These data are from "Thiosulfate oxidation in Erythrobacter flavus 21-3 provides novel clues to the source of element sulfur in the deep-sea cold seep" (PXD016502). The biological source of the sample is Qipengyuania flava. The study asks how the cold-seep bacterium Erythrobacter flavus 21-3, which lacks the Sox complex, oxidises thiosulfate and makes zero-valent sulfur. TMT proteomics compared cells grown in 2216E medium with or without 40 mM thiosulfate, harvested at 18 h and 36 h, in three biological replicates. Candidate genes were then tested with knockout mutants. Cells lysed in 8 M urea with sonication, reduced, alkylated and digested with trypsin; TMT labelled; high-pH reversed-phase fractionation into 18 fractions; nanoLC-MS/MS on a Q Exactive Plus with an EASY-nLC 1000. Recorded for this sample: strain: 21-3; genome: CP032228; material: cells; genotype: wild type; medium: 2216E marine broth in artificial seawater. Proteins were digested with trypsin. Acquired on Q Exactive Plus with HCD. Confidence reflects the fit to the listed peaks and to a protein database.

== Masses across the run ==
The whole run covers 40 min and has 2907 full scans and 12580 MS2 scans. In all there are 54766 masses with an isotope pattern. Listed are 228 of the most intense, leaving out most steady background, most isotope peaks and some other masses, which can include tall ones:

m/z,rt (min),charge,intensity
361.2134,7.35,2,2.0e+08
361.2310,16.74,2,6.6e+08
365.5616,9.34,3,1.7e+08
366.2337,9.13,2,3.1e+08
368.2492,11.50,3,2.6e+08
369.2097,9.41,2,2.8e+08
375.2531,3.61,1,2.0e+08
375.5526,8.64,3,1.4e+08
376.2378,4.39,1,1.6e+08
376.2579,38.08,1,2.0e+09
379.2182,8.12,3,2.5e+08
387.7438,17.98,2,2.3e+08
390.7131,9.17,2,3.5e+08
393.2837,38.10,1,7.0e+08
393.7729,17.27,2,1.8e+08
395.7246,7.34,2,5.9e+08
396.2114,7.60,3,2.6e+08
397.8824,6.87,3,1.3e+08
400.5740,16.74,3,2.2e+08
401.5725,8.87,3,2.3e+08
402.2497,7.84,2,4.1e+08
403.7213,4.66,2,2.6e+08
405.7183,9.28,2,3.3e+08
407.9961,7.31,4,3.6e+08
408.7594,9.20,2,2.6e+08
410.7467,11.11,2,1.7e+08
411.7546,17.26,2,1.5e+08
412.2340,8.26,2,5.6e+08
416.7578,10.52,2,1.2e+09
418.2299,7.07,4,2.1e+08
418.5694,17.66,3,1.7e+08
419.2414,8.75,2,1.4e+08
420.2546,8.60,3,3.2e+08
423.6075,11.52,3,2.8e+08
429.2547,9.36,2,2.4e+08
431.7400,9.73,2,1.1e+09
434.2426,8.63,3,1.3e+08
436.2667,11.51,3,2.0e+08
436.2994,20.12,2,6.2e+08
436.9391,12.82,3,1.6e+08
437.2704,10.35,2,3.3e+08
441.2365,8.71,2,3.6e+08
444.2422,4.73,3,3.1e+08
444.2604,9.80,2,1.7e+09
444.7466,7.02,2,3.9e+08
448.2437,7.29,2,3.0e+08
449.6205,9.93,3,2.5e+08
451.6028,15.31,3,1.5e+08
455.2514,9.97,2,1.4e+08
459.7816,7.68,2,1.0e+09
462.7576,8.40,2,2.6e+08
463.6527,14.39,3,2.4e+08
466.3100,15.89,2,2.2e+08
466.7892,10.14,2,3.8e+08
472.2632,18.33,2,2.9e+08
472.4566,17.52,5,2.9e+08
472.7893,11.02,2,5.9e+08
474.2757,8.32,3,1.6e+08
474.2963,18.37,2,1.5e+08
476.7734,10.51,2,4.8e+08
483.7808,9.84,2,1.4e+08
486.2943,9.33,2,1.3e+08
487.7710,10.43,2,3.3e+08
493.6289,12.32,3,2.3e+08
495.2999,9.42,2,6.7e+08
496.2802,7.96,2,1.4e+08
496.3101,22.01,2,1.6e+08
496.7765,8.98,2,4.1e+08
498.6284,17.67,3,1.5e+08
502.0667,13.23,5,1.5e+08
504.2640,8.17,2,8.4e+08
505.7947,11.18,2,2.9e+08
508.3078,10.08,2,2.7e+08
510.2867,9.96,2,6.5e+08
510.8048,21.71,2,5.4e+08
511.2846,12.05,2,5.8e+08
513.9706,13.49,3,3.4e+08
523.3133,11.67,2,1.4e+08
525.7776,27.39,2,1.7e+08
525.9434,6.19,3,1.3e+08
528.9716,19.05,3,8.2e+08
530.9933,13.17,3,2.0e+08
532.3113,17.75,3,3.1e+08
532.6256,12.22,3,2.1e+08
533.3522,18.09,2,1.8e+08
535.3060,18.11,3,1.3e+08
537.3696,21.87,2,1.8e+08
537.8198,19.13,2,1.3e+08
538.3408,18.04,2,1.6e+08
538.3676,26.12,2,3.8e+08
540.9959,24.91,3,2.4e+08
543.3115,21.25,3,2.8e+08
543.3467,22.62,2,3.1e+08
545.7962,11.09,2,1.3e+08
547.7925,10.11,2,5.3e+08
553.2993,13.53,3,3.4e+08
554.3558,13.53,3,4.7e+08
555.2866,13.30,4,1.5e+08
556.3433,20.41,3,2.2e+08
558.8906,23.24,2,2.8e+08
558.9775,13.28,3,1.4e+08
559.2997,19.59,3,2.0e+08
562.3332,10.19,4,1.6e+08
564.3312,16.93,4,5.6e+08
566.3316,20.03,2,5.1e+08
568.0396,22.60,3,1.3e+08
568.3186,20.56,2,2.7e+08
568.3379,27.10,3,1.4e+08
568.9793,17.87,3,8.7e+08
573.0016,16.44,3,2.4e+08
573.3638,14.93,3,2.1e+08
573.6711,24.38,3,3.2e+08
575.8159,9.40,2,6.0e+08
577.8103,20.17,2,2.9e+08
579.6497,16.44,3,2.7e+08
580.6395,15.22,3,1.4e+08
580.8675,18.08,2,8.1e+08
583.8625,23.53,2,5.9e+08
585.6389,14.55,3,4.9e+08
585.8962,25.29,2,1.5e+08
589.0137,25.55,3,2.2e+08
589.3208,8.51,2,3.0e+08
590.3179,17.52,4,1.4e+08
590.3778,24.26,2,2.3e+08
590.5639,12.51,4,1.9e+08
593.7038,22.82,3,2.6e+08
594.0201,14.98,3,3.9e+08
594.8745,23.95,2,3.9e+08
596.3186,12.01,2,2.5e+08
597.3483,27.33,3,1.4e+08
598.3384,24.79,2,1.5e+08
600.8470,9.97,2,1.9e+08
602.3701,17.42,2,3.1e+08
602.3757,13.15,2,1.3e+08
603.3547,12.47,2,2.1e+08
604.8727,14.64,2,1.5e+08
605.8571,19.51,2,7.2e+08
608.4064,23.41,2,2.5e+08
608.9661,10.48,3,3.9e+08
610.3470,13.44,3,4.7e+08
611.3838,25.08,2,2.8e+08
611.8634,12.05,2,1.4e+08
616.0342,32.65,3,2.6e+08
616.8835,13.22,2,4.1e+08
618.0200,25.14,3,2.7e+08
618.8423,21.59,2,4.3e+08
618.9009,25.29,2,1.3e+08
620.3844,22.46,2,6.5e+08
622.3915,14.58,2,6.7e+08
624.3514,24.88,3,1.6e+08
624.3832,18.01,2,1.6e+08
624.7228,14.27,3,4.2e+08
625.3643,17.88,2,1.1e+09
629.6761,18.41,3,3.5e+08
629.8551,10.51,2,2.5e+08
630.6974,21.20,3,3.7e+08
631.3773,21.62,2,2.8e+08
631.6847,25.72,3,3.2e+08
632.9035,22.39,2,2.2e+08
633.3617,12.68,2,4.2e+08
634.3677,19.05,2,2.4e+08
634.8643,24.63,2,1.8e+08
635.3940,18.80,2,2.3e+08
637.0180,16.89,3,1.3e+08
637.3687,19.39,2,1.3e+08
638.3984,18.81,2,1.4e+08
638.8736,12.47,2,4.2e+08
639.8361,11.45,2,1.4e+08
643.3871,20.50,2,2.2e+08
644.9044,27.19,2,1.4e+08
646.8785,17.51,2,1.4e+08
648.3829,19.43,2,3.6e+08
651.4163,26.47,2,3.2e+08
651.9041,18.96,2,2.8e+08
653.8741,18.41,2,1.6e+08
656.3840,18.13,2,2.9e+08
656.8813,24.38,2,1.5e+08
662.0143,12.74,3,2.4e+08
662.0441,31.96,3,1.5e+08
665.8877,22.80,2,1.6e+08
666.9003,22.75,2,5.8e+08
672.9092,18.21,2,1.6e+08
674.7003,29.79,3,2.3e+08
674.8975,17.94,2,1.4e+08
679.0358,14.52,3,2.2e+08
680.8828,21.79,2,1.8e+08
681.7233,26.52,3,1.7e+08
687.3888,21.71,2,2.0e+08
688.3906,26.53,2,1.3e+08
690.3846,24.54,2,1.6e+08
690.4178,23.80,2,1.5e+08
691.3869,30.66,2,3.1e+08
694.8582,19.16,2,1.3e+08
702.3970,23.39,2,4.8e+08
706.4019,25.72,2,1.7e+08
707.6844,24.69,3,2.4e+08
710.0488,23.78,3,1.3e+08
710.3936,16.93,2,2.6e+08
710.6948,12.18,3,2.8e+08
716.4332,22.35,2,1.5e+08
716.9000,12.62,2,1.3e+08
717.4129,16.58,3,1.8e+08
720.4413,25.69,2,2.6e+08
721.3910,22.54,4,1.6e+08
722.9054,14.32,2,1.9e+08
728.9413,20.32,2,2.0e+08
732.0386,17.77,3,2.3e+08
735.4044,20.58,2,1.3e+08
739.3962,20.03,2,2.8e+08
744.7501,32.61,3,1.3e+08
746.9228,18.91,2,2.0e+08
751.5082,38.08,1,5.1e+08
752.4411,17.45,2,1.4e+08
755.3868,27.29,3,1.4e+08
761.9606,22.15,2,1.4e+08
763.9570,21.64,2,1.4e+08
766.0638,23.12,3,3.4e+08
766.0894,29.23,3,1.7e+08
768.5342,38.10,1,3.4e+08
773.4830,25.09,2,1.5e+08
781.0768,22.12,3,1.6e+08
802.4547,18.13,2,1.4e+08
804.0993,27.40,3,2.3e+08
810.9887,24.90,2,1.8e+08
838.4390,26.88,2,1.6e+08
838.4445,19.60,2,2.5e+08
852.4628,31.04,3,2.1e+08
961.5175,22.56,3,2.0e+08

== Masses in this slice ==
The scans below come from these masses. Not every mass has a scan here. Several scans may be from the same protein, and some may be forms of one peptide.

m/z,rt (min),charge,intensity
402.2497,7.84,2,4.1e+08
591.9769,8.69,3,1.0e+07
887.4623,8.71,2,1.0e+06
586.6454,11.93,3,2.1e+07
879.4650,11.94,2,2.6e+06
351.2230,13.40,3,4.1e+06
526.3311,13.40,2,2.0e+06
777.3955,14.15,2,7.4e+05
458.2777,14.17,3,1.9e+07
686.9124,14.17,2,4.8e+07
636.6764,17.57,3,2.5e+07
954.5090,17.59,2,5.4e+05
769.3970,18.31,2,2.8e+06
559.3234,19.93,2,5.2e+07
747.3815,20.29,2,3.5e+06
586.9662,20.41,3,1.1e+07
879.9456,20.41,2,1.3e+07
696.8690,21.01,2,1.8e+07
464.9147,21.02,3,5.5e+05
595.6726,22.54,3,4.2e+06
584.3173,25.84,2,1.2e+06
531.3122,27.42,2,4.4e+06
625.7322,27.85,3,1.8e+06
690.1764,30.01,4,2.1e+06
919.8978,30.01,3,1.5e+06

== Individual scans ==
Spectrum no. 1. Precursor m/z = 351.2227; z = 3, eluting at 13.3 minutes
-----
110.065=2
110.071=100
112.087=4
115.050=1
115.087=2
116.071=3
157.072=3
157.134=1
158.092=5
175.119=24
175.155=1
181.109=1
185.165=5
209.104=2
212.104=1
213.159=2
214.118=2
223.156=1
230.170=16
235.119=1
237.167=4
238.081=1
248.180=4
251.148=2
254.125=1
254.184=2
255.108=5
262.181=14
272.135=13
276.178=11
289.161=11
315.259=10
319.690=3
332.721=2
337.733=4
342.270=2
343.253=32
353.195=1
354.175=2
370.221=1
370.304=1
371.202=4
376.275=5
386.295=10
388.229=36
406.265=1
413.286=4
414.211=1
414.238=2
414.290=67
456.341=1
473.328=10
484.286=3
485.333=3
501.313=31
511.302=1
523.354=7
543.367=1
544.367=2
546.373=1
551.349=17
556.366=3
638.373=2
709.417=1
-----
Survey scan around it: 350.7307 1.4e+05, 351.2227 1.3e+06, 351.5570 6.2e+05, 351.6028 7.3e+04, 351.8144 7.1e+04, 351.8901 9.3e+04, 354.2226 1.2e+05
Suggested sequence: [TMT6plex]-LAHLVNR, 99%
Protein: Class I SAM-dependent methyltransferase (D0Y83_11765, A0A222EUC3, Qipengyuania flava)
Fragment ions: 175.119 is y1, 289.161 is y2, 388.229 is y3, 501.313 is y4, 638.373 is y5, 319.690 is y5++, 343.253 is b1, 414.290 is b2, 551.349 is b3, 276.178 is b3++, 332.721 is b4++, 158.092 is y1-NH3, 272.135 is y2-NH3, 370.221 is y3-H2O, 371.202 is y3-NH3, 484.286 is y4-NH3, 315.259 is a1, 386.295 is a2, 523.354 is a3, 181.109 is internal AH-CO, 185.165 is internal LV-CO, 209.104 is internal AH, 213.159 is internal LV, 214.118 is internal VN, 223.156 is internal HL-CO, 251.148 is internal HL, 110.071 is imm. H, 112.087 is imm. R-NH3, 230.170 is whole tag

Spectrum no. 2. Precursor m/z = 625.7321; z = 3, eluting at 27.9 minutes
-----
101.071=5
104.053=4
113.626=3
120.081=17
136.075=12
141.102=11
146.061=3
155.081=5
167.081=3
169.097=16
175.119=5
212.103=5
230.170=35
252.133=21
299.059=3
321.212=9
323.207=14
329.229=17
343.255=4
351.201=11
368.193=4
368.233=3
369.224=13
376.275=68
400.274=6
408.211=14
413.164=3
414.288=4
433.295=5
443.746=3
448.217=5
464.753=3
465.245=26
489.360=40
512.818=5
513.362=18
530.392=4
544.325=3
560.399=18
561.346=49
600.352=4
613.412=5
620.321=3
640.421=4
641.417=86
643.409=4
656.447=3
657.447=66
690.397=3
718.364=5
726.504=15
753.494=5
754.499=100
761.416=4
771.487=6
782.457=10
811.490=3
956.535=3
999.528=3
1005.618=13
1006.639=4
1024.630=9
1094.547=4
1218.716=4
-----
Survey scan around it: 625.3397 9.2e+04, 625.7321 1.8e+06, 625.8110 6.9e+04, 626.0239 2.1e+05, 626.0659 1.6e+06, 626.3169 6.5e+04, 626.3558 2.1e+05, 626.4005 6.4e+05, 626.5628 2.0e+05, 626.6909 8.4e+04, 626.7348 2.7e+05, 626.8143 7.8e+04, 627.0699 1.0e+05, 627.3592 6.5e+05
Suggested sequence: [TMT6plex]-LGLQLPPGVNPALK[TMT6plex], 99%
Protein: Flagellar P-ring protein (flgI, A0A5P6NFM5, Qipengyuania flava)
Fragment ions: 376.275 is y1, 489.360 is y2, 560.399 is y3, 657.447 is y4, 329.229 is y4++, 771.487 is y5, 1024.630 is y8, 512.818 is y8++, 561.346 is y9++, 343.255 is b1, 400.274 is b2, 513.362 is b3, 641.417 is b4, 754.499 is b5, 1005.618 is b8, 640.421 is y4-NH3, 726.504 is a5, 141.102 is internal PA-CO, 155.081 is internal PG, 169.097 is internal PA, 212.103 is internal NP, 252.133 is internal PPG, 351.201 is internal PPGV, 368.193 is internal PGVN, 465.245 is internal PPGVN, 101.071 is imm. Q, 230.170 is whole tag

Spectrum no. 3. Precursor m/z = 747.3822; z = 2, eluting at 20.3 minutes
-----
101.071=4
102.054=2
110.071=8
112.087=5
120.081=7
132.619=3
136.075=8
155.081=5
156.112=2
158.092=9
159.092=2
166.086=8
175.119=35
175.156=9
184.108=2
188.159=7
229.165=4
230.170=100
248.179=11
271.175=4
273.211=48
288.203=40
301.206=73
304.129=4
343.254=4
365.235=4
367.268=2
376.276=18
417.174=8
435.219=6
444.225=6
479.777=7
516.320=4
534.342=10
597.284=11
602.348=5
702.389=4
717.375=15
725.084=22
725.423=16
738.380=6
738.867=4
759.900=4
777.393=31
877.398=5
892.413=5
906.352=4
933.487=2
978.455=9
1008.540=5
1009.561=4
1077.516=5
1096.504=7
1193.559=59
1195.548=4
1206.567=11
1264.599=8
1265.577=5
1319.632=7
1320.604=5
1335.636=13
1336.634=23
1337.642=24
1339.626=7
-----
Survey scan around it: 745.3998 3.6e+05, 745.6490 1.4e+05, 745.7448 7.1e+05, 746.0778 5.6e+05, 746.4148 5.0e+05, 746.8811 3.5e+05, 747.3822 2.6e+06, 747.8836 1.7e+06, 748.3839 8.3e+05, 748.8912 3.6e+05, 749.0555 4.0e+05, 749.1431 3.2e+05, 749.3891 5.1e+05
Suggested sequence: [TMT6plex]-APGFDC[Carbamidomethyl]TVELR, 99%
Protein: Class I SAM-dependent methyltransferase (D0Y83_11765, A0A222EUC3, Qipengyuania flava)
Fragment ions: 175.119 is y1, 288.203 is y2, 516.320 is y4, 777.393 is y6, 892.413 is y7, 1096.504 is y9, 1193.559 is y10, 597.284 is y10++, 301.206 is b1, 602.348 is b4, 717.375 is b5, 877.398 is b6, 978.455 is b7, 1077.516 is b8, 1206.567 is b9, 1319.632 is b10, 158.092 is y1-NH3, 271.175 is y2-NH3, 273.211 is a1, 738.380 is precursor-H2O++, 738.867 is precursor-NH3++, 155.081 is internal PG, 417.174 is internal PGFD, 102.054 is imm. E, 112.087 is imm. R-NH3, 120.081 is imm. F, 230.170 is whole tag

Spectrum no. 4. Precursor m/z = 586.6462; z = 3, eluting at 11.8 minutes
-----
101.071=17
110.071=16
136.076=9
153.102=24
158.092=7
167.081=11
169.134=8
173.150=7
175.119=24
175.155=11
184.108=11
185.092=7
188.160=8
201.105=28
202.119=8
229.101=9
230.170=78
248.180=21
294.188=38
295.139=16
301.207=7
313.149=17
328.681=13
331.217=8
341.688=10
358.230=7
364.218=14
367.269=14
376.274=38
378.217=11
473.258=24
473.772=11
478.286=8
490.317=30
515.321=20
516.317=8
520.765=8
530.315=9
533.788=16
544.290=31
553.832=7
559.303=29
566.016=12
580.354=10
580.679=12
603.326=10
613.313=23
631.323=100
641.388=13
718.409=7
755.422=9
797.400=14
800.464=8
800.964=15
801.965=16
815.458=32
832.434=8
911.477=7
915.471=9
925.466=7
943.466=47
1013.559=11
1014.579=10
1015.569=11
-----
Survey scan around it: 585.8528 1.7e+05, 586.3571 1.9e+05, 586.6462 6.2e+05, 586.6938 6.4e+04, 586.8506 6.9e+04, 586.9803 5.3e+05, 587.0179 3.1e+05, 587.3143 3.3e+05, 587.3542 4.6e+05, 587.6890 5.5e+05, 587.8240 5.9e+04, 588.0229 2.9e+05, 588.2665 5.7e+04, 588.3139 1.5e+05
Suggested sequence: [TMT6plex]-QDASPSQPMPNK[TMT6plex], 99%
Protein: Cell cycle regulatory protein GcrA (gcrA, A0A222ETB5, Qipengyuania flava)
Fragment ions: 376.274 is y1, 490.317 is y2, 294.188 is y3++, 718.409 is y4, 815.458 is y5, 358.230 is b1, 473.258 is b2, 544.290 is b3, 631.323 is b4, 943.466 is b7, 613.313 is b4-H2O, 797.400 is b6-H2O, 603.326 is a4, 915.471 is a7, 295.139 is internal PSQ-H2O, 313.149 is internal PSQ, 101.071 is imm. Q, 230.170 is whole tag

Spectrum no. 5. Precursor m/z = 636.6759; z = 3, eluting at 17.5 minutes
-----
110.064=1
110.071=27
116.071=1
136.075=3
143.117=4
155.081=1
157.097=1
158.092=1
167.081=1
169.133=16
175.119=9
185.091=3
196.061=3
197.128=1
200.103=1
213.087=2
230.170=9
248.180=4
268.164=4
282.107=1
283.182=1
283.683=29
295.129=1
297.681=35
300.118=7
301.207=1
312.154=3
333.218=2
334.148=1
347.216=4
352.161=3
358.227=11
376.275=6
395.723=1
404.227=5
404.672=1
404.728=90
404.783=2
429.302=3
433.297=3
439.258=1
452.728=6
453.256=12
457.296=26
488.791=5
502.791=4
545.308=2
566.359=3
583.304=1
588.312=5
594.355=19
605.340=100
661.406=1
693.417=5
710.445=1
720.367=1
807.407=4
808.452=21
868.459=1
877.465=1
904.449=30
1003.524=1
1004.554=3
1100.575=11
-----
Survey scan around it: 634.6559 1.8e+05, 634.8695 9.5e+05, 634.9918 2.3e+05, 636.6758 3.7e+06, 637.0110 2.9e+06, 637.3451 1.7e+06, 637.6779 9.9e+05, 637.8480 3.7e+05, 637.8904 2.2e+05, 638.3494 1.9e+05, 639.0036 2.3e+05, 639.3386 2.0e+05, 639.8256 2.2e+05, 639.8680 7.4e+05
Suggested sequence: [TMT6plex]-QVHVDPVPSDPGLYR, 99%
Protein: 2-oxoglutarate ferredoxin oxidoreductase subunit alpha (EKJ_18900, A0A3T1CJE8, Qipengyuania flava)
Fragment ions: 175.119 is y1, 605.340 is y5, 720.367 is y6, 807.407 is y7, 904.449 is y8, 452.728 is y8++, 1003.524 is y9, 1100.575 is y10, 358.227 is b1, 457.296 is b2, 594.355 is b3, 297.681 is b3++, 693.417 is b4, 347.216 is b4++, 808.452 is b5, 404.728 is b5++, 453.256 is b6++, 502.791 is b7++, 158.092 is y1-NH3, 588.312 is y5-NH3, 395.723 is b5-H2O++, 429.302 is a2, 566.359 is a3, 155.081 is internal PG, 157.097 is internal PS-CO, 167.081 is internal PS-H2O, 169.133 is internal PV-CO, 185.091 is internal PS, 197.128 is internal PV, 213.087 is internal DP, 268.164 is internal PGL, 282.107 is internal PSD-H2O, 300.118 is internal PSD, 312.154 is internal VDP, 352.161 is internal HVD, 110.071 is imm. H, 136.075 is imm. Y, 230.170 is whole tag

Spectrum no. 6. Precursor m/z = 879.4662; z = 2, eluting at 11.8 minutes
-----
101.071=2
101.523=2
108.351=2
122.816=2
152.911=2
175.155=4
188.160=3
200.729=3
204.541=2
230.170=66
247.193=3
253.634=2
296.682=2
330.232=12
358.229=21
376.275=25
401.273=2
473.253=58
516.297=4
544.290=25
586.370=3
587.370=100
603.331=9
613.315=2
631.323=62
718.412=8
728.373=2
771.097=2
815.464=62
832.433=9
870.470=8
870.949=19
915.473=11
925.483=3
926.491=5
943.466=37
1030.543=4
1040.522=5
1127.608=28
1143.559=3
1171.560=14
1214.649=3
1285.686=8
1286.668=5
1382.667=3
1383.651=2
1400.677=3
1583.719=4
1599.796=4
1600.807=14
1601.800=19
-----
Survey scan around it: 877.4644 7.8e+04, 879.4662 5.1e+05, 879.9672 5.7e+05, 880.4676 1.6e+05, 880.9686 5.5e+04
Same neutral mass as scan 4, in a different charge state and at about the same time. The peaks in common include that scan's b1, b2, b3, b4, b7, y1, y4 and y5.
Suggested sequence: [TMT6plex]-QDASPSQPMPNK[TMT6plex], 99%
Protein: Cell cycle regulatory protein GcrA (gcrA, A0A222ETB5, Qipengyuania flava)
Fragment ions: 376.275 is y1, 587.370 is y3, 718.412 is y4, 815.464 is y5, 1030.543 is y7, 1127.608 is y8, 1214.649 is y9, 1285.686 is y10, 358.229 is b1, 473.253 is b2, 544.290 is b3, 631.323 is b4, 728.373 is b5, 943.466 is b7, 1040.522 is b8, 1171.560 is b9, 1382.667 is b11, 926.491 is y6-NH3, 613.315 is b4-H2O, 330.232 is a1, 516.297 is a3, 603.331 is a4, 915.473 is a7, 1143.559 is a9, 870.470 is precursor-H2O++, 870.949 is precursor-NH3++, 101.071 is imm. Q, 230.170 is whole tag

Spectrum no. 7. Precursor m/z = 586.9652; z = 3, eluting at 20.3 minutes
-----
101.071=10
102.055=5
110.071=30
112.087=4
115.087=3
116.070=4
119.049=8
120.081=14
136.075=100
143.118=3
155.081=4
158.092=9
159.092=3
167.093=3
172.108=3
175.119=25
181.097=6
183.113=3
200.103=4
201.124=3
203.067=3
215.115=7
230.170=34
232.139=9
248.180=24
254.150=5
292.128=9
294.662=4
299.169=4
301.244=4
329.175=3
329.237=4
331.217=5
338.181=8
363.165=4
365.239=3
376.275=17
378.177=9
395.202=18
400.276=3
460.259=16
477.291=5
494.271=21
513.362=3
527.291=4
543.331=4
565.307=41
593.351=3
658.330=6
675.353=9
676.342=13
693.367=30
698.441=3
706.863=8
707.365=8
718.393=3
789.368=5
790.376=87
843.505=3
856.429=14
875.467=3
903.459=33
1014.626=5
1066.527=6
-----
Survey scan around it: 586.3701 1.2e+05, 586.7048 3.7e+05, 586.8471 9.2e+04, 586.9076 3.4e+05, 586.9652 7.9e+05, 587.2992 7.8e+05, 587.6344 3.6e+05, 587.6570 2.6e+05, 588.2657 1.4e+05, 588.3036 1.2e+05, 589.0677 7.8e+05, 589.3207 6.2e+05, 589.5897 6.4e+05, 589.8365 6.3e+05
Suggested sequence: [TMT6plex]-TEQSDLYQAVYGR, 99%
Protein: 2-oxoglutarate ferredoxin oxidoreductase subunit alpha (EKJ_18900, A0A3T1CJE8, Qipengyuania flava)
Fragment ions: 175.119 is y1, 232.139 is y2, 395.202 is y3, 494.271 is y4, 565.307 is y5, 693.367 is y6, 856.429 is y7, 331.217 is b1, 460.259 is b2, 675.353 is b4, 790.376 is b5, 903.459 is b6, 1066.527 is b7, 158.092 is y1-NH3, 215.115 is y2-NH3, 378.177 is y3-NH3, 676.342 is y6-NH3, 875.467 is a6, 172.108 is internal QA-CO, 200.103 is internal QA, 203.067 is internal SD, 292.128 is internal YQ, 299.169 is internal QAV, 363.165 is internal YQA, 101.071 is imm. Q, 102.055 is imm. E, 112.087 is imm. R-NH3, 136.075 is imm. Y, 230.170 is whole tag

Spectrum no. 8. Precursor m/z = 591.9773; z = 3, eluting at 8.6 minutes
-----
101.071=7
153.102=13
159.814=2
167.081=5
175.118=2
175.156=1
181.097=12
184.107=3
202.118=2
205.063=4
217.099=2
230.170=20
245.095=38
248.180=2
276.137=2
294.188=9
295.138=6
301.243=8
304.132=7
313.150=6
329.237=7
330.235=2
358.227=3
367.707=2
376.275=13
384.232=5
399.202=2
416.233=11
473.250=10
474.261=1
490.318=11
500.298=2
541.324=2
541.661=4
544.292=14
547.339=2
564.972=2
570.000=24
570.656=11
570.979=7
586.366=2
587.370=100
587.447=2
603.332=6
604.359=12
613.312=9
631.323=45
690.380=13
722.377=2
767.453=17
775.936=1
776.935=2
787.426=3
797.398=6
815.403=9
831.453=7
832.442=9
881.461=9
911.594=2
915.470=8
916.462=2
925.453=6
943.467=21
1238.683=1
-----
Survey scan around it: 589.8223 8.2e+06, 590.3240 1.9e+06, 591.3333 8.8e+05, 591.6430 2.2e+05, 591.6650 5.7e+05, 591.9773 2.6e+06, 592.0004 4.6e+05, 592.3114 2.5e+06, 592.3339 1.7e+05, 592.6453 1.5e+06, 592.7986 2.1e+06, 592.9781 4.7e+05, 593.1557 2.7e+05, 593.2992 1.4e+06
Against scan 6, the neutral mass is about 15.99 Da heavier. Recurring here: that scan's b1, b2, b3, b4, b7, y1 and y3. Shifted by that mass: that scan's y5 to 831.453.
Suggested sequence: [TMT6plex]-QDASPSQPM[Oxidation]PNK[TMT6plex], 99%
Protein: Cell cycle regulatory protein GcrA (gcrA, A0A222ETB5, Qipengyuania flava)
Fragment ions: 376.275 is y1, 490.318 is y2, 587.370 is y3, 294.188 is y3++, 367.707 is y4++, 831.453 is y5, 416.233 is y5++, 358.227 is b1, 473.250 is b2, 544.292 is b3, 631.323 is b4, 815.403 is b6, 943.467 is b7, 384.232 is y5-CH4SO++, 613.312 is b4-H2O, 797.398 is b6-H2O, 925.453 is b7-H2O, 330.235 is a1, 603.332 is a4, 915.470 is a7, 217.099 is internal PM[Oxidation]-CO, 245.095 is internal PM[Oxidation], 295.138 is internal PSQ-H2O, 313.150 is internal PSQ, 101.071 is imm. Q, 230.170 is whole tag

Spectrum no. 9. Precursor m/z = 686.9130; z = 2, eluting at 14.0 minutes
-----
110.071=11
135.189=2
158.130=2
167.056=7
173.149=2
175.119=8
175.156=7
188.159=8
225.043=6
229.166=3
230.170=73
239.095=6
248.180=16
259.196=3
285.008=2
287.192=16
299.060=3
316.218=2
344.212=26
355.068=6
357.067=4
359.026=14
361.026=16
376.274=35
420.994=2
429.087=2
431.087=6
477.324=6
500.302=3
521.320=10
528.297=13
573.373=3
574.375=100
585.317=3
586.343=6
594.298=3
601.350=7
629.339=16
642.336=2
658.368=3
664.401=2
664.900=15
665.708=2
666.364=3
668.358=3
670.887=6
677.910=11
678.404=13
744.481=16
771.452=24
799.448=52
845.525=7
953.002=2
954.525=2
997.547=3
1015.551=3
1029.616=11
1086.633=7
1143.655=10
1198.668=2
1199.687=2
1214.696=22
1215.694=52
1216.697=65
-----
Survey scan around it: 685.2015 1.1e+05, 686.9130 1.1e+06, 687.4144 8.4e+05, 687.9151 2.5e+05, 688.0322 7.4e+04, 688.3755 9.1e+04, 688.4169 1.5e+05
Suggested sequence: [TMT6plex]-GGPSTGLPTK[TMT6plex], 99%
Protein: 2-oxoglutarate ferredoxin oxidoreductase subunit alpha (EKJ_18900, A0A3T1CJE8, Qipengyuania flava)
Fragment ions: 376.274 is y1, 477.324 is y2, 574.375 is y3, 744.481 is y5, 845.525 is y6, 1029.616 is y8, 1086.633 is y9, 287.192 is b1, 344.212 is b2, 528.297 is b4, 629.339 is b5, 799.448 is b7, 997.547 is b9, 668.358 is b6-H2O, 259.196 is a1, 316.218 is a2, 500.302 is a4, 601.350 is a5, 771.452 is a7, 677.910 is precursor-H2O++, 678.404 is precursor-NH3++, 230.170 is whole tag

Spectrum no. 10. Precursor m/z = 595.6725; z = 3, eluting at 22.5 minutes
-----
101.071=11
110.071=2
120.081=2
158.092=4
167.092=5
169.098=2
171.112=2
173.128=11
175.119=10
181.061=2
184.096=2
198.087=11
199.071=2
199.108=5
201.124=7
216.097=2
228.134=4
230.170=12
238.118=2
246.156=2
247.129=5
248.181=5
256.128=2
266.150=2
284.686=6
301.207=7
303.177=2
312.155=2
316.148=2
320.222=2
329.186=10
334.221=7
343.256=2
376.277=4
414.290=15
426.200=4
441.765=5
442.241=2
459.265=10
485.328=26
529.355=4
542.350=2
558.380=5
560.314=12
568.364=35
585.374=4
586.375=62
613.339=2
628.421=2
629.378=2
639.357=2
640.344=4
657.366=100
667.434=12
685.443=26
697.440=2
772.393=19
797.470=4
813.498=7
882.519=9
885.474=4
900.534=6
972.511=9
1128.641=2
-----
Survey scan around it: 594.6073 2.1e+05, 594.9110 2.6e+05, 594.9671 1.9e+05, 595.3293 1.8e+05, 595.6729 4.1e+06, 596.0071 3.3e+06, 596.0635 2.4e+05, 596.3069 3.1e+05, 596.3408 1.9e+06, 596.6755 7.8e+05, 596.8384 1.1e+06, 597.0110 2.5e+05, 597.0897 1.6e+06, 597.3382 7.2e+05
Suggested sequence: [TMT6plex]-ALATVQSLDPTGVGAR, 99%
Protein: RNA polymerase sigma-54 factor (rpoN1, A0A3T1CEC5, Qipengyuania flava)
Fragment ions: 175.119 is y1, 246.156 is y2, 303.177 is y3, 459.265 is y5, 560.314 is y6, 657.366 is y7, 329.186 is y7++, 772.393 is y8, 885.474 is y9, 972.511 is y10, 301.207 is b1, 414.290 is b2, 485.328 is b3, 586.375 is b4, 685.443 is b5, 813.498 is b6, 900.534 is b7, 1128.641 is b9, 158.092 is y1-NH3, 442.241 is y5-NH3, 639.357 is y7-H2O, 640.344 is y7-NH3, 568.364 is b4-H2O, 667.434 is b5-H2O, 882.519 is b7-H2O, 558.380 is a4, 171.112 is internal PT-CO, 173.128 is internal TV-CO, 198.087 is internal QS-H2O, 199.108 is internal PT, 201.124 is internal TV, 216.097 is internal QS, 228.134 is internal VQ, 238.118 is internal PTG-H2O, 256.128 is internal PTG, 316.148 is internal SLD, 101.071 is imm. Q, 230.170 is whole tag

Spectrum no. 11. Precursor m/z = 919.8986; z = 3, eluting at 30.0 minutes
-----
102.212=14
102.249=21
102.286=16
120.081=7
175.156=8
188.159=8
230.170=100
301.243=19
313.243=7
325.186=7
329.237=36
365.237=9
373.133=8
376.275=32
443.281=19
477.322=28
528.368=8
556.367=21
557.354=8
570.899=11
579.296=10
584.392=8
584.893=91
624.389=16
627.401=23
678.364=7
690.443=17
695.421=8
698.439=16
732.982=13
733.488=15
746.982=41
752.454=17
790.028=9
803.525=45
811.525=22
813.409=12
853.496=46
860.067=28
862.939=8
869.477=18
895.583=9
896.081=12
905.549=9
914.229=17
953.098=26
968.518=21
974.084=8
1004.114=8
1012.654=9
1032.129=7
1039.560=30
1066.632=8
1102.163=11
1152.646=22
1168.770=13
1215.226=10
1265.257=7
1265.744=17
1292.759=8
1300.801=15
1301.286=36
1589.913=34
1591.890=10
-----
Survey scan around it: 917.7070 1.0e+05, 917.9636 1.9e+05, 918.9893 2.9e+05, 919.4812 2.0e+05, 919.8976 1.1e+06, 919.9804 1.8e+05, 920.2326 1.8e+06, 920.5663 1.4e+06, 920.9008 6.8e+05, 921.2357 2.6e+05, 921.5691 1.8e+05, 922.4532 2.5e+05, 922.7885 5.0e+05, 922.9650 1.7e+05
Suggested sequence: [TMT6plex]-VNLAALK[TMT6plex]PGGLIIADTGAFTK[TMT6plex], 99%
Protein: 2-oxoglutarate ferredoxin oxidoreductase subunit alpha (EKJ_18900, A0A3T1CJE8, Qipengyuania flava)
Fragment ions: 376.275 is y1, 477.322 is y2, 624.389 is y3, 695.421 is y4, 752.454 is y5, 853.496 is y6, 968.518 is y7, 1039.560 is y8, 1152.646 is y9, 1589.913 is y14, 974.084 is y15++, 1215.226 is y20++, 329.237 is b1, 443.281 is b2, 556.367 is b3, 627.401 is b4, 698.439 is b5, 811.525 is b6, 1168.770 is b7, 584.893 is b7++, 690.443 is b10++, 746.982 is b11++, 803.525 is b12++, 860.067 is b13++, 895.583 is b14++, 953.098 is b15++, 1032.129 is b17++, 301.243 is a1, 528.368 is a3, 914.229 is precursor-NH3+++, 325.186 is internal PGGL, 120.081 is imm. F, 230.170 is whole tag, 896.081 is b14++ M+1

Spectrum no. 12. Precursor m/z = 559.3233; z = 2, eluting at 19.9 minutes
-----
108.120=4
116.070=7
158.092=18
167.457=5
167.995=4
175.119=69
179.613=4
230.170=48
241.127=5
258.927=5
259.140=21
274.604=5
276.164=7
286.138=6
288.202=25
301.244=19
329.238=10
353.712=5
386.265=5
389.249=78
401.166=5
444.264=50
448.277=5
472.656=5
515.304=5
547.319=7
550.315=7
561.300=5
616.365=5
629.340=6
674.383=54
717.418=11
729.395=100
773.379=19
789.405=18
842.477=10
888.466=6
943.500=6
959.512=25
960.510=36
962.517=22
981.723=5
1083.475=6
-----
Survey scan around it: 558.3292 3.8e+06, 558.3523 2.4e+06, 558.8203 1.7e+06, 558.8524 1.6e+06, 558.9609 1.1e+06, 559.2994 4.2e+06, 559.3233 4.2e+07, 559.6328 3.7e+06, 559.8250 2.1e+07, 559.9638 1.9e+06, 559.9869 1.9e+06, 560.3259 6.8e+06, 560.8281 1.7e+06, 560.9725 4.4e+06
Suggested sequence: [TMT6plex]-VDLGDITR, 99%
Protein: Polyhydroxyalkanoate depolymerase (phaZ, A0A222EY57, Qipengyuania flava)
Fragment ions: 175.119 is y1, 276.164 is y2, 389.249 is y3, 561.300 is y5, 674.383 is y6, 789.405 is y7, 329.238 is b1, 444.264 is b2, 729.395 is b5, 842.477 is b6, 158.092 is y1-NH3, 259.140 is y2-NH3, 301.244 is a1, 550.315 is precursor-H2O++, 286.138 is internal DLG, 401.166 is internal DLGD, 230.170 is whole tag

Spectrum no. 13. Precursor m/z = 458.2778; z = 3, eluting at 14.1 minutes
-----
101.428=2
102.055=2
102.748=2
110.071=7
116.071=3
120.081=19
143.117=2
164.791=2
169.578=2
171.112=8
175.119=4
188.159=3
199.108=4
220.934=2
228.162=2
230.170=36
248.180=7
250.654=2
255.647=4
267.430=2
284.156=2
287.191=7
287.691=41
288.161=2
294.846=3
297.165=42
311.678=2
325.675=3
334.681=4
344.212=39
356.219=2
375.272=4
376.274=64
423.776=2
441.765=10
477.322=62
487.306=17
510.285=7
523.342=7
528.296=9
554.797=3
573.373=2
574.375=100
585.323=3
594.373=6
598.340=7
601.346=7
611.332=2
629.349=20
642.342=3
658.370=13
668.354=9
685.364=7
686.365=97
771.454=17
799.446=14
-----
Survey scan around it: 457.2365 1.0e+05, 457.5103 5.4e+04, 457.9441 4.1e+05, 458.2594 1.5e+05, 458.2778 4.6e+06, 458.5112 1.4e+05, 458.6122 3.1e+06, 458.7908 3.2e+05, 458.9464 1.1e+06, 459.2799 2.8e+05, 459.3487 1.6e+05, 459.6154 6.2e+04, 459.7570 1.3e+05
The same neutral mass as scan 9, at another charge and at about the same time. The peaks in common include scan 9's b1, b2, b4, b5, b7, y1, y2 and y3.
Suggested sequence: [TMT6plex]-GGPSTGLPTK[TMT6plex], 99%
Protein: 2-oxoglutarate ferredoxin oxidoreductase subunit alpha (EKJ_18900, A0A3T1CJE8, Qipengyuania flava)
Fragment ions: 376.274 is y1, 477.322 is y2, 574.375 is y3, 287.691 is y3++, 287.191 is b1, 344.212 is b2, 528.296 is b4, 629.349 is b5, 686.365 is b6, 799.446 is b7, 510.285 is b4-H2O, 611.332 is b5-H2O, 668.354 is b6-H2O, 601.346 is a5, 658.370 is a6, 771.454 is a7, 143.117 is internal GL-CO, 171.112 is internal GL, 199.108 is internal PT, 230.170 is whole tag

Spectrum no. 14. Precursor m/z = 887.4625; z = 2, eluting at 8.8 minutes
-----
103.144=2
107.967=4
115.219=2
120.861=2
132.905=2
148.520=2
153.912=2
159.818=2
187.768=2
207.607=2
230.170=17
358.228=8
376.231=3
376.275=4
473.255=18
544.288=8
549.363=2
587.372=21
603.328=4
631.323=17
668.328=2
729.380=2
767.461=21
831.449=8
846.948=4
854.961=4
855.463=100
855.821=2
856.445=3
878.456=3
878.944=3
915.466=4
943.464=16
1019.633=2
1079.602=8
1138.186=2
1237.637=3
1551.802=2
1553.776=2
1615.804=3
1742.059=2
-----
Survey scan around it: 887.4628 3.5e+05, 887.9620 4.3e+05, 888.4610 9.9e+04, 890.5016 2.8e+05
Same neutral mass as scan 8, at another charge and at about the same time. Recurring here: that scan's b1, b2, b3, b4, b7, y1, y3 and y5.
Suggested sequence: [TMT6plex]-QDASPSQPM[Oxidation]PNK[TMT6plex], 99%
Protein: Cell cycle regulatory protein GcrA (gcrA, A0A222ETB5, Qipengyuania flava)
Fragment ions: 376.275 is y1, 587.372 is y3, 831.449 is y5, 358.228 is b1, 473.255 is b2, 544.288 is b3, 631.323 is b4, 943.464 is b7, 767.461 is y5-CH4SO, 1079.602 is y8-CH4SO, 603.328 is a4, 915.466 is a7, 855.463 is precursor-CH4SO++, 878.456 is precursor-H2O++, 878.944 is precursor-NH3++, 230.170 is whole tag

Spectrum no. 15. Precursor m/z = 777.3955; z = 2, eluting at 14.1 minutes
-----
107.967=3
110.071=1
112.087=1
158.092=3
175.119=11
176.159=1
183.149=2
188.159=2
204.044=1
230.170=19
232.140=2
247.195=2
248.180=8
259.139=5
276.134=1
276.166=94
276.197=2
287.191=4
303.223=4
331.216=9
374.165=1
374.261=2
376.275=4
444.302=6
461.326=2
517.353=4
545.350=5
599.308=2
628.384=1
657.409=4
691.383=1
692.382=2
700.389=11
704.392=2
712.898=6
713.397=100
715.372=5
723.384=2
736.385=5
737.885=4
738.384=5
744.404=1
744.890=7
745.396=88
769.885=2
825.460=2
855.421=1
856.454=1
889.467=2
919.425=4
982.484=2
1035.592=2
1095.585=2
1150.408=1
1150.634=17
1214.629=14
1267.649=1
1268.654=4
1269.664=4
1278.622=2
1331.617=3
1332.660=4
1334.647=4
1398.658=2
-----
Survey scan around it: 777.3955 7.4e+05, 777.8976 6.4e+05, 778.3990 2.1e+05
Suggested sequence: [TMT6plex]-TLTM[Oxidation]M[Oxidation]GGPIDTR, 99%
Protein: Polyhydroxyalkanoate depolymerase (phaZ, A0A222EY57, Qipengyuania flava)
Fragment ions: 175.119 is y1, 276.166 is y2, 715.372 is y7, 331.216 is b1, 444.302 is b2, 545.350 is b3, 692.382 is b4, 1278.622 is b10, 158.092 is y1-NH3, 259.139 is y2-NH3, 374.165 is y3-NH3, 628.384 is b4-CH4SO, 889.467 is b7-CH4SO, 1214.629 is b10-CH4SO, 303.223 is a1, 517.353 is a3, 745.396 is precursor-CH4SO++, 112.087 is imm. R-NH3, 230.170 is whole tag

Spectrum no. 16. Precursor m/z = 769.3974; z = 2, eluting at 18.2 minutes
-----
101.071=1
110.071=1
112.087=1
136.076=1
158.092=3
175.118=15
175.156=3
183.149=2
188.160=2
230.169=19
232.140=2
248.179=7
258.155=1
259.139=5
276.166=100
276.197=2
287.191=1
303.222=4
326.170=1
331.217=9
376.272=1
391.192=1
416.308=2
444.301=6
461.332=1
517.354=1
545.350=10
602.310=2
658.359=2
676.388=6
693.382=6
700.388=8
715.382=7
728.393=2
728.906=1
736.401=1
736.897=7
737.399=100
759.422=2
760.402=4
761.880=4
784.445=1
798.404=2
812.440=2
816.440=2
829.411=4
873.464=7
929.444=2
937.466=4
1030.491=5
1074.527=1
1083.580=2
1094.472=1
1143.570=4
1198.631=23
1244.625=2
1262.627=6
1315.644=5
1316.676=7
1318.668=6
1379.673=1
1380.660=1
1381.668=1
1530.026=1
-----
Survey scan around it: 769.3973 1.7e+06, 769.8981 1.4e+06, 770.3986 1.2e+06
Against scan 15, the neutral mass is about 16.00 Da lighter. Shared peaks include scan 15's b1, b2, b3, y1 and y2. Moved by the same mass: scan 15's b4 to 676.388, b10 to 1262.627.
Suggested sequence: [TMT6plex]-TLTMM[Oxidation]GGPIDTR, 95%
Protein: Polyhydroxyalkanoate depolymerase (phaZ, A0A222EY57, Qipengyuania flava)
Fragment ions: 175.118 is y1, 276.166 is y2, 391.192 is y3, 331.217 is b1, 444.301 is b2, 545.350 is b3, 676.388 is b4, 937.466 is b7, 1262.627 is b10, 158.092 is y1-NH3, 258.155 is y2-H2O, 259.139 is y2-NH3, 798.404 is y8-CH4SO, 929.444 is y9-CH4SO, 1030.491 is y10-CH4SO, 759.422 is b5-CH4SO, 873.464 is b7-CH4SO, 1198.631 is b10-CH4SO, 1244.625 is b10-H2O, 303.222 is a1, 416.308 is a2, 517.354 is a3, 737.399 is precursor-CH4SO++, 326.170 is internal PID, 112.087 is imm. R-NH3, 230.169 is whole tag

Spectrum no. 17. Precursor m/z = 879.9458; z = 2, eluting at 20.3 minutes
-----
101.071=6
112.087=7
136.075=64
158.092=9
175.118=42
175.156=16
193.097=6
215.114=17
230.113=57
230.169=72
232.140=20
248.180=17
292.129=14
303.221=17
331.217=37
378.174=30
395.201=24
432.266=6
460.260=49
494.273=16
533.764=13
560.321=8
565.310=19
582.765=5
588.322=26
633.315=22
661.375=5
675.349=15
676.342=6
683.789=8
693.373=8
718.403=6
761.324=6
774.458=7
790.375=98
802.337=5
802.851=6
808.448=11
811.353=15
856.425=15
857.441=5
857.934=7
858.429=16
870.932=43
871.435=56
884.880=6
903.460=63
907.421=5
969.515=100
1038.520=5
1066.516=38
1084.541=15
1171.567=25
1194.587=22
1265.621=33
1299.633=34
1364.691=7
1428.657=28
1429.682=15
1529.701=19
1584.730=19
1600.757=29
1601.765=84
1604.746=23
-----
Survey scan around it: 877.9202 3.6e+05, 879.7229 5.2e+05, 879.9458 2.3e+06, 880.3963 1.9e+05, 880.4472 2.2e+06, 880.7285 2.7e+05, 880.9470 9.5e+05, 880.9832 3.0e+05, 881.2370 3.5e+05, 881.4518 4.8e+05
The same neutral mass as scan 7, at another charge and at about the same time. Recurring here: that scan's b7, y1, y2, y3, y4, y5, y6 and y7.
Suggested sequence: [TMT6plex]-TEQSDLYQAVYGR, 99%
Protein: 2-oxoglutarate ferredoxin oxidoreductase subunit alpha (EKJ_18900, A0A3T1CJE8, Qipengyuania flava)
Fragment ions: 175.118 is y1, 232.140 is y2, 395.201 is y3, 494.273 is y4, 565.310 is y5, 693.373 is y6, 856.425 is y7, 969.515 is y8, 1084.541 is y9, 1171.567 is y10, 1299.633 is y11, 1428.657 is y12, 331.217 is b1, 460.260 is b2, 588.322 is b3, 675.349 is b4, 790.375 is b5, 903.460 is b6, 1066.516 is b7, 1194.587 is b8, 1265.621 is b9, 1364.691 is b10, 158.092 is y1-NH3, 215.114 is y2-NH3, 378.174 is y3-NH3, 676.342 is y6-NH3, 533.764 is y9-H2O++, 303.221 is a1, 432.266 is a2, 560.321 is a3, 870.932 is precursor-H2O++, 871.435 is precursor-NH3++, 292.129 is internal YQ, 101.071 is imm. Q, 112.087 is imm. R-NH3, 136.075 is imm. Y, 230.169 is whole tag

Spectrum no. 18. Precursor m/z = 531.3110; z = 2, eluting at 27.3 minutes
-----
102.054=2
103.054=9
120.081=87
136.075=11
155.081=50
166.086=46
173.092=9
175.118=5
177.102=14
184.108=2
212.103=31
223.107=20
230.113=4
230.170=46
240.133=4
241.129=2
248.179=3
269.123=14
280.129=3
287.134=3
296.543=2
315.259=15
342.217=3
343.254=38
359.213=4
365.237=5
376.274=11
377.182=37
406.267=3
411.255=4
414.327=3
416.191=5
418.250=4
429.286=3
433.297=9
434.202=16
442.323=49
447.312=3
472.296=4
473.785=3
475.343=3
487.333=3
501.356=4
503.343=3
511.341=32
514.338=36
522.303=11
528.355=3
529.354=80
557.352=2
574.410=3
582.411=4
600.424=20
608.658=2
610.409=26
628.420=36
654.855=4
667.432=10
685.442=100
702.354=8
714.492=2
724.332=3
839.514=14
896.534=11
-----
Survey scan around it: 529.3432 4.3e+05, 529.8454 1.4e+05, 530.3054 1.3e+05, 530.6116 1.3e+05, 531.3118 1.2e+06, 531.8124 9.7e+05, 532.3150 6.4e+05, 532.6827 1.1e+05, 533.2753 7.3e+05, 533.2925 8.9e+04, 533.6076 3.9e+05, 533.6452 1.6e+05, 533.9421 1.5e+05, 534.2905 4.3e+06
Suggested sequence: [TMT6plex]-IVSVGPGGF, 99%
Protein: Cell cycle regulatory protein GcrA (gcrA, A0A222ETB5, Qipengyuania flava)
Fragment ions: 166.086 is y1, 223.107 is y2, 280.129 is y3, 377.182 is y4, 434.202 is y5, 343.254 is b1, 442.323 is b2, 529.354 is b3, 628.420 is b4, 685.442 is b5, 839.514 is b7, 896.534 is b8, 511.341 is b3-H2O, 610.409 is b4-H2O, 667.432 is b5-H2O, 315.259 is a1, 414.327 is a2, 501.356 is a3, 600.424 is a4, 522.303 is precursor-H2O++, 155.081 is internal GP, 212.103 is internal GPG, 269.123 is internal GPGG, 120.081 is imm. F, 230.170 is whole tag

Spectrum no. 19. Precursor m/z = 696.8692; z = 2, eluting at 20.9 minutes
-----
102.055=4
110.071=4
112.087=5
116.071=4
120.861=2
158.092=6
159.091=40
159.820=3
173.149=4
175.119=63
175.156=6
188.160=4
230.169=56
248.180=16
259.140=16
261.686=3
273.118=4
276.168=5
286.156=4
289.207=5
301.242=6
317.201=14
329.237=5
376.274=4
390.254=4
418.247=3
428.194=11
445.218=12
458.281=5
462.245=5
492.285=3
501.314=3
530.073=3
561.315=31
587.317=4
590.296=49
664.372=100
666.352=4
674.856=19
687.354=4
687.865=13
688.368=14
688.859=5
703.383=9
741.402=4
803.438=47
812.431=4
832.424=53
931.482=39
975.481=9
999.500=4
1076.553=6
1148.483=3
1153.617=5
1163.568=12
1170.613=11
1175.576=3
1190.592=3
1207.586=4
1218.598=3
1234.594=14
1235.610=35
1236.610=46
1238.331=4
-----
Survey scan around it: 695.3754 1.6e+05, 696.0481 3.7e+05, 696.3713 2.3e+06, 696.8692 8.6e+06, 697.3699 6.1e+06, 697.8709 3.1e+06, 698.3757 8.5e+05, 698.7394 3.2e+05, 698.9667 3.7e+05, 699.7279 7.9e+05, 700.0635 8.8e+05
Suggested sequence: [TMT6plex]-STGDLEVWTR, 99%
Protein: Uncharacterized protein (D0Y83_00135, A0A5P6NF18, Qipengyuania flava)
Fragment ions: 175.119 is y1, 276.168 is y2, 462.245 is y3, 561.315 is y4, 803.438 is y6, 975.481 is y8, 1076.553 is y9, 317.201 is b1, 418.247 is b2, 590.296 is b4, 703.383 is b5, 832.424 is b6, 931.482 is b7, 1218.598 is b9, 158.092 is y1-NH3, 259.140 is y2-NH3, 445.218 is y3-NH3, 289.207 is a1, 390.254 is a2, 687.865 is precursor-H2O++, 688.368 is precursor-NH3++, 286.156 is internal VW, 102.055 is imm. E, 112.087 is imm. R-NH3, 159.091 is imm. W, 230.169 is whole tag

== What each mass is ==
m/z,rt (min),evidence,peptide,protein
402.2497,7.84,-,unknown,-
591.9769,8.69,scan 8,[TMT6plex]-QDASPSQPM[Oxidation]PNK[TMT6plex],gcrA
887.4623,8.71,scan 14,[TMT6plex]-QDASPSQPM[Oxidation]PNK[TMT6plex],gcrA
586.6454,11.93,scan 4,[TMT6plex]-QDASPSQPMPNK[TMT6plex],gcrA
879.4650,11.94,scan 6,[TMT6plex]-QDASPSQPMPNK[TMT6plex],gcrA
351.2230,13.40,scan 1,[TMT6plex]-LAHLVNR,Class I SAM-dependent methyltransferase (A0A222EUC3)
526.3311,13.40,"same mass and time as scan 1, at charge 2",[TMT6plex]-LAHLVNR,Class I SAM-dependent methyltransferase (A0A222EUC3)
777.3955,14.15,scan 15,[TMT6plex]-TLTM[Oxidation]M[Oxidation]GGPIDTR,phaZ
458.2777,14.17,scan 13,[TMT6plex]-GGPSTGLPTK[TMT6plex],2-oxoglutarate ferredoxin oxidoreductase subunit alpha (A0A3T1CJE8)
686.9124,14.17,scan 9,[TMT6plex]-GGPSTGLPTK[TMT6plex],2-oxoglutarate ferredoxin oxidoreductase subunit alpha (A0A3T1CJE8)
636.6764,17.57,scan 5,[TMT6plex]-QVHVDPVPSDPGLYR,2-oxoglutarate ferredoxin oxidoreductase subunit alpha (A0A3T1CJE8)
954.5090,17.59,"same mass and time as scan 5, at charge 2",[TMT6plex]-QVHVDPVPSDPGLYR,2-oxoglutarate ferredoxin oxidoreductase subunit alpha (A0A3T1CJE8)
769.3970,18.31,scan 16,[TMT6plex]-TLTMM[Oxidation]GGPIDTR,phaZ
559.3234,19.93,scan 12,[TMT6plex]-VDLGDITR,phaZ
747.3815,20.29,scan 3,[TMT6plex]-APGFDC[Carbamidomethyl]TVELR,Class I SAM-dependent methyltransferase (A0A222EUC3)
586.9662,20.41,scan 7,[TMT6plex]-TEQSDLYQAVYGR,2-oxoglutarate ferredoxin oxidoreductase subunit alpha (A0A3T1CJE8)
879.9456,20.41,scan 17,[TMT6plex]-TEQSDLYQAVYGR,2-oxoglutarate ferredoxin oxidoreductase subunit alpha (A0A3T1CJE8)
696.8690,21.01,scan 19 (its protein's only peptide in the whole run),[TMT6plex]-STGDLEVWTR,Uncharacterized protein (A0A5P6NF18) (rests on one peptide)
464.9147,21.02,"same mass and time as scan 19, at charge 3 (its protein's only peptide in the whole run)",[TMT6plex]-STGDLEVWTR,Uncharacterized protein (A0A5P6NF18) (rests on one peptide)
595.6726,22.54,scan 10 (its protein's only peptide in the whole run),[TMT6plex]-ALATVQSLDPTGVGAR,rpoN1 (rests on one peptide)
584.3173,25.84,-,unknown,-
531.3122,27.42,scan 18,[TMT6plex]-IVSVGPGGF,gcrA
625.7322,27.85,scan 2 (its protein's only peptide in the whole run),[TMT6plex]-LGLQLPPGVNPALK[TMT6plex],flgI (rests on one peptide)
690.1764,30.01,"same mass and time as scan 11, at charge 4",[TMT6plex]-VNLAALK[TMT6plex]PGGLIIADTGAFTK[TMT6plex],2-oxoglutarate ferredoxin oxidoreductase subunit alpha (A0A3T1CJE8)
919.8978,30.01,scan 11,[TMT6plex]-VNLAALK[TMT6plex]PGGLIIADTGAFTK[TMT6plex],2-oxoglutarate ferredoxin oxidoreductase subunit alpha (A0A3T1CJE8)

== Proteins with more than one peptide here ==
- Scans 1 and 3: 2 peptides of Class I SAM-dependent methyltransferase (D0Y83_11765, A0A222EUC3, Qipengyuania flava). These scans cover residues 66-76 and 136-142 of its 414 residues.
- Scans 4, 6, 8, 14 and 18: 2 peptides of Cell cycle regulatory protein GcrA (gcrA, A0A222ETB5, Qipengyuania flava). These scans cover residues 102-113 and 120-128 of its 228 residues.
- Scans 5, 7, 9, 11, 13 and 17: 4 peptides of 2-oxoglutarate ferredoxin oxidoreductase subunit alpha (EKJ_18900, A0A3T1CJE8, Qipengyuania flava). These scans cover residues 105-125, 234-248 and 355-377 of its 671 residues.
- Scans 12, 15 and 16: 2 peptides of Polyhydroxyalkanoate depolymerase (phaZ, A0A222EY57, Qipengyuania flava). These scans cover residues 205-216 and 336-343 of its 412 residues.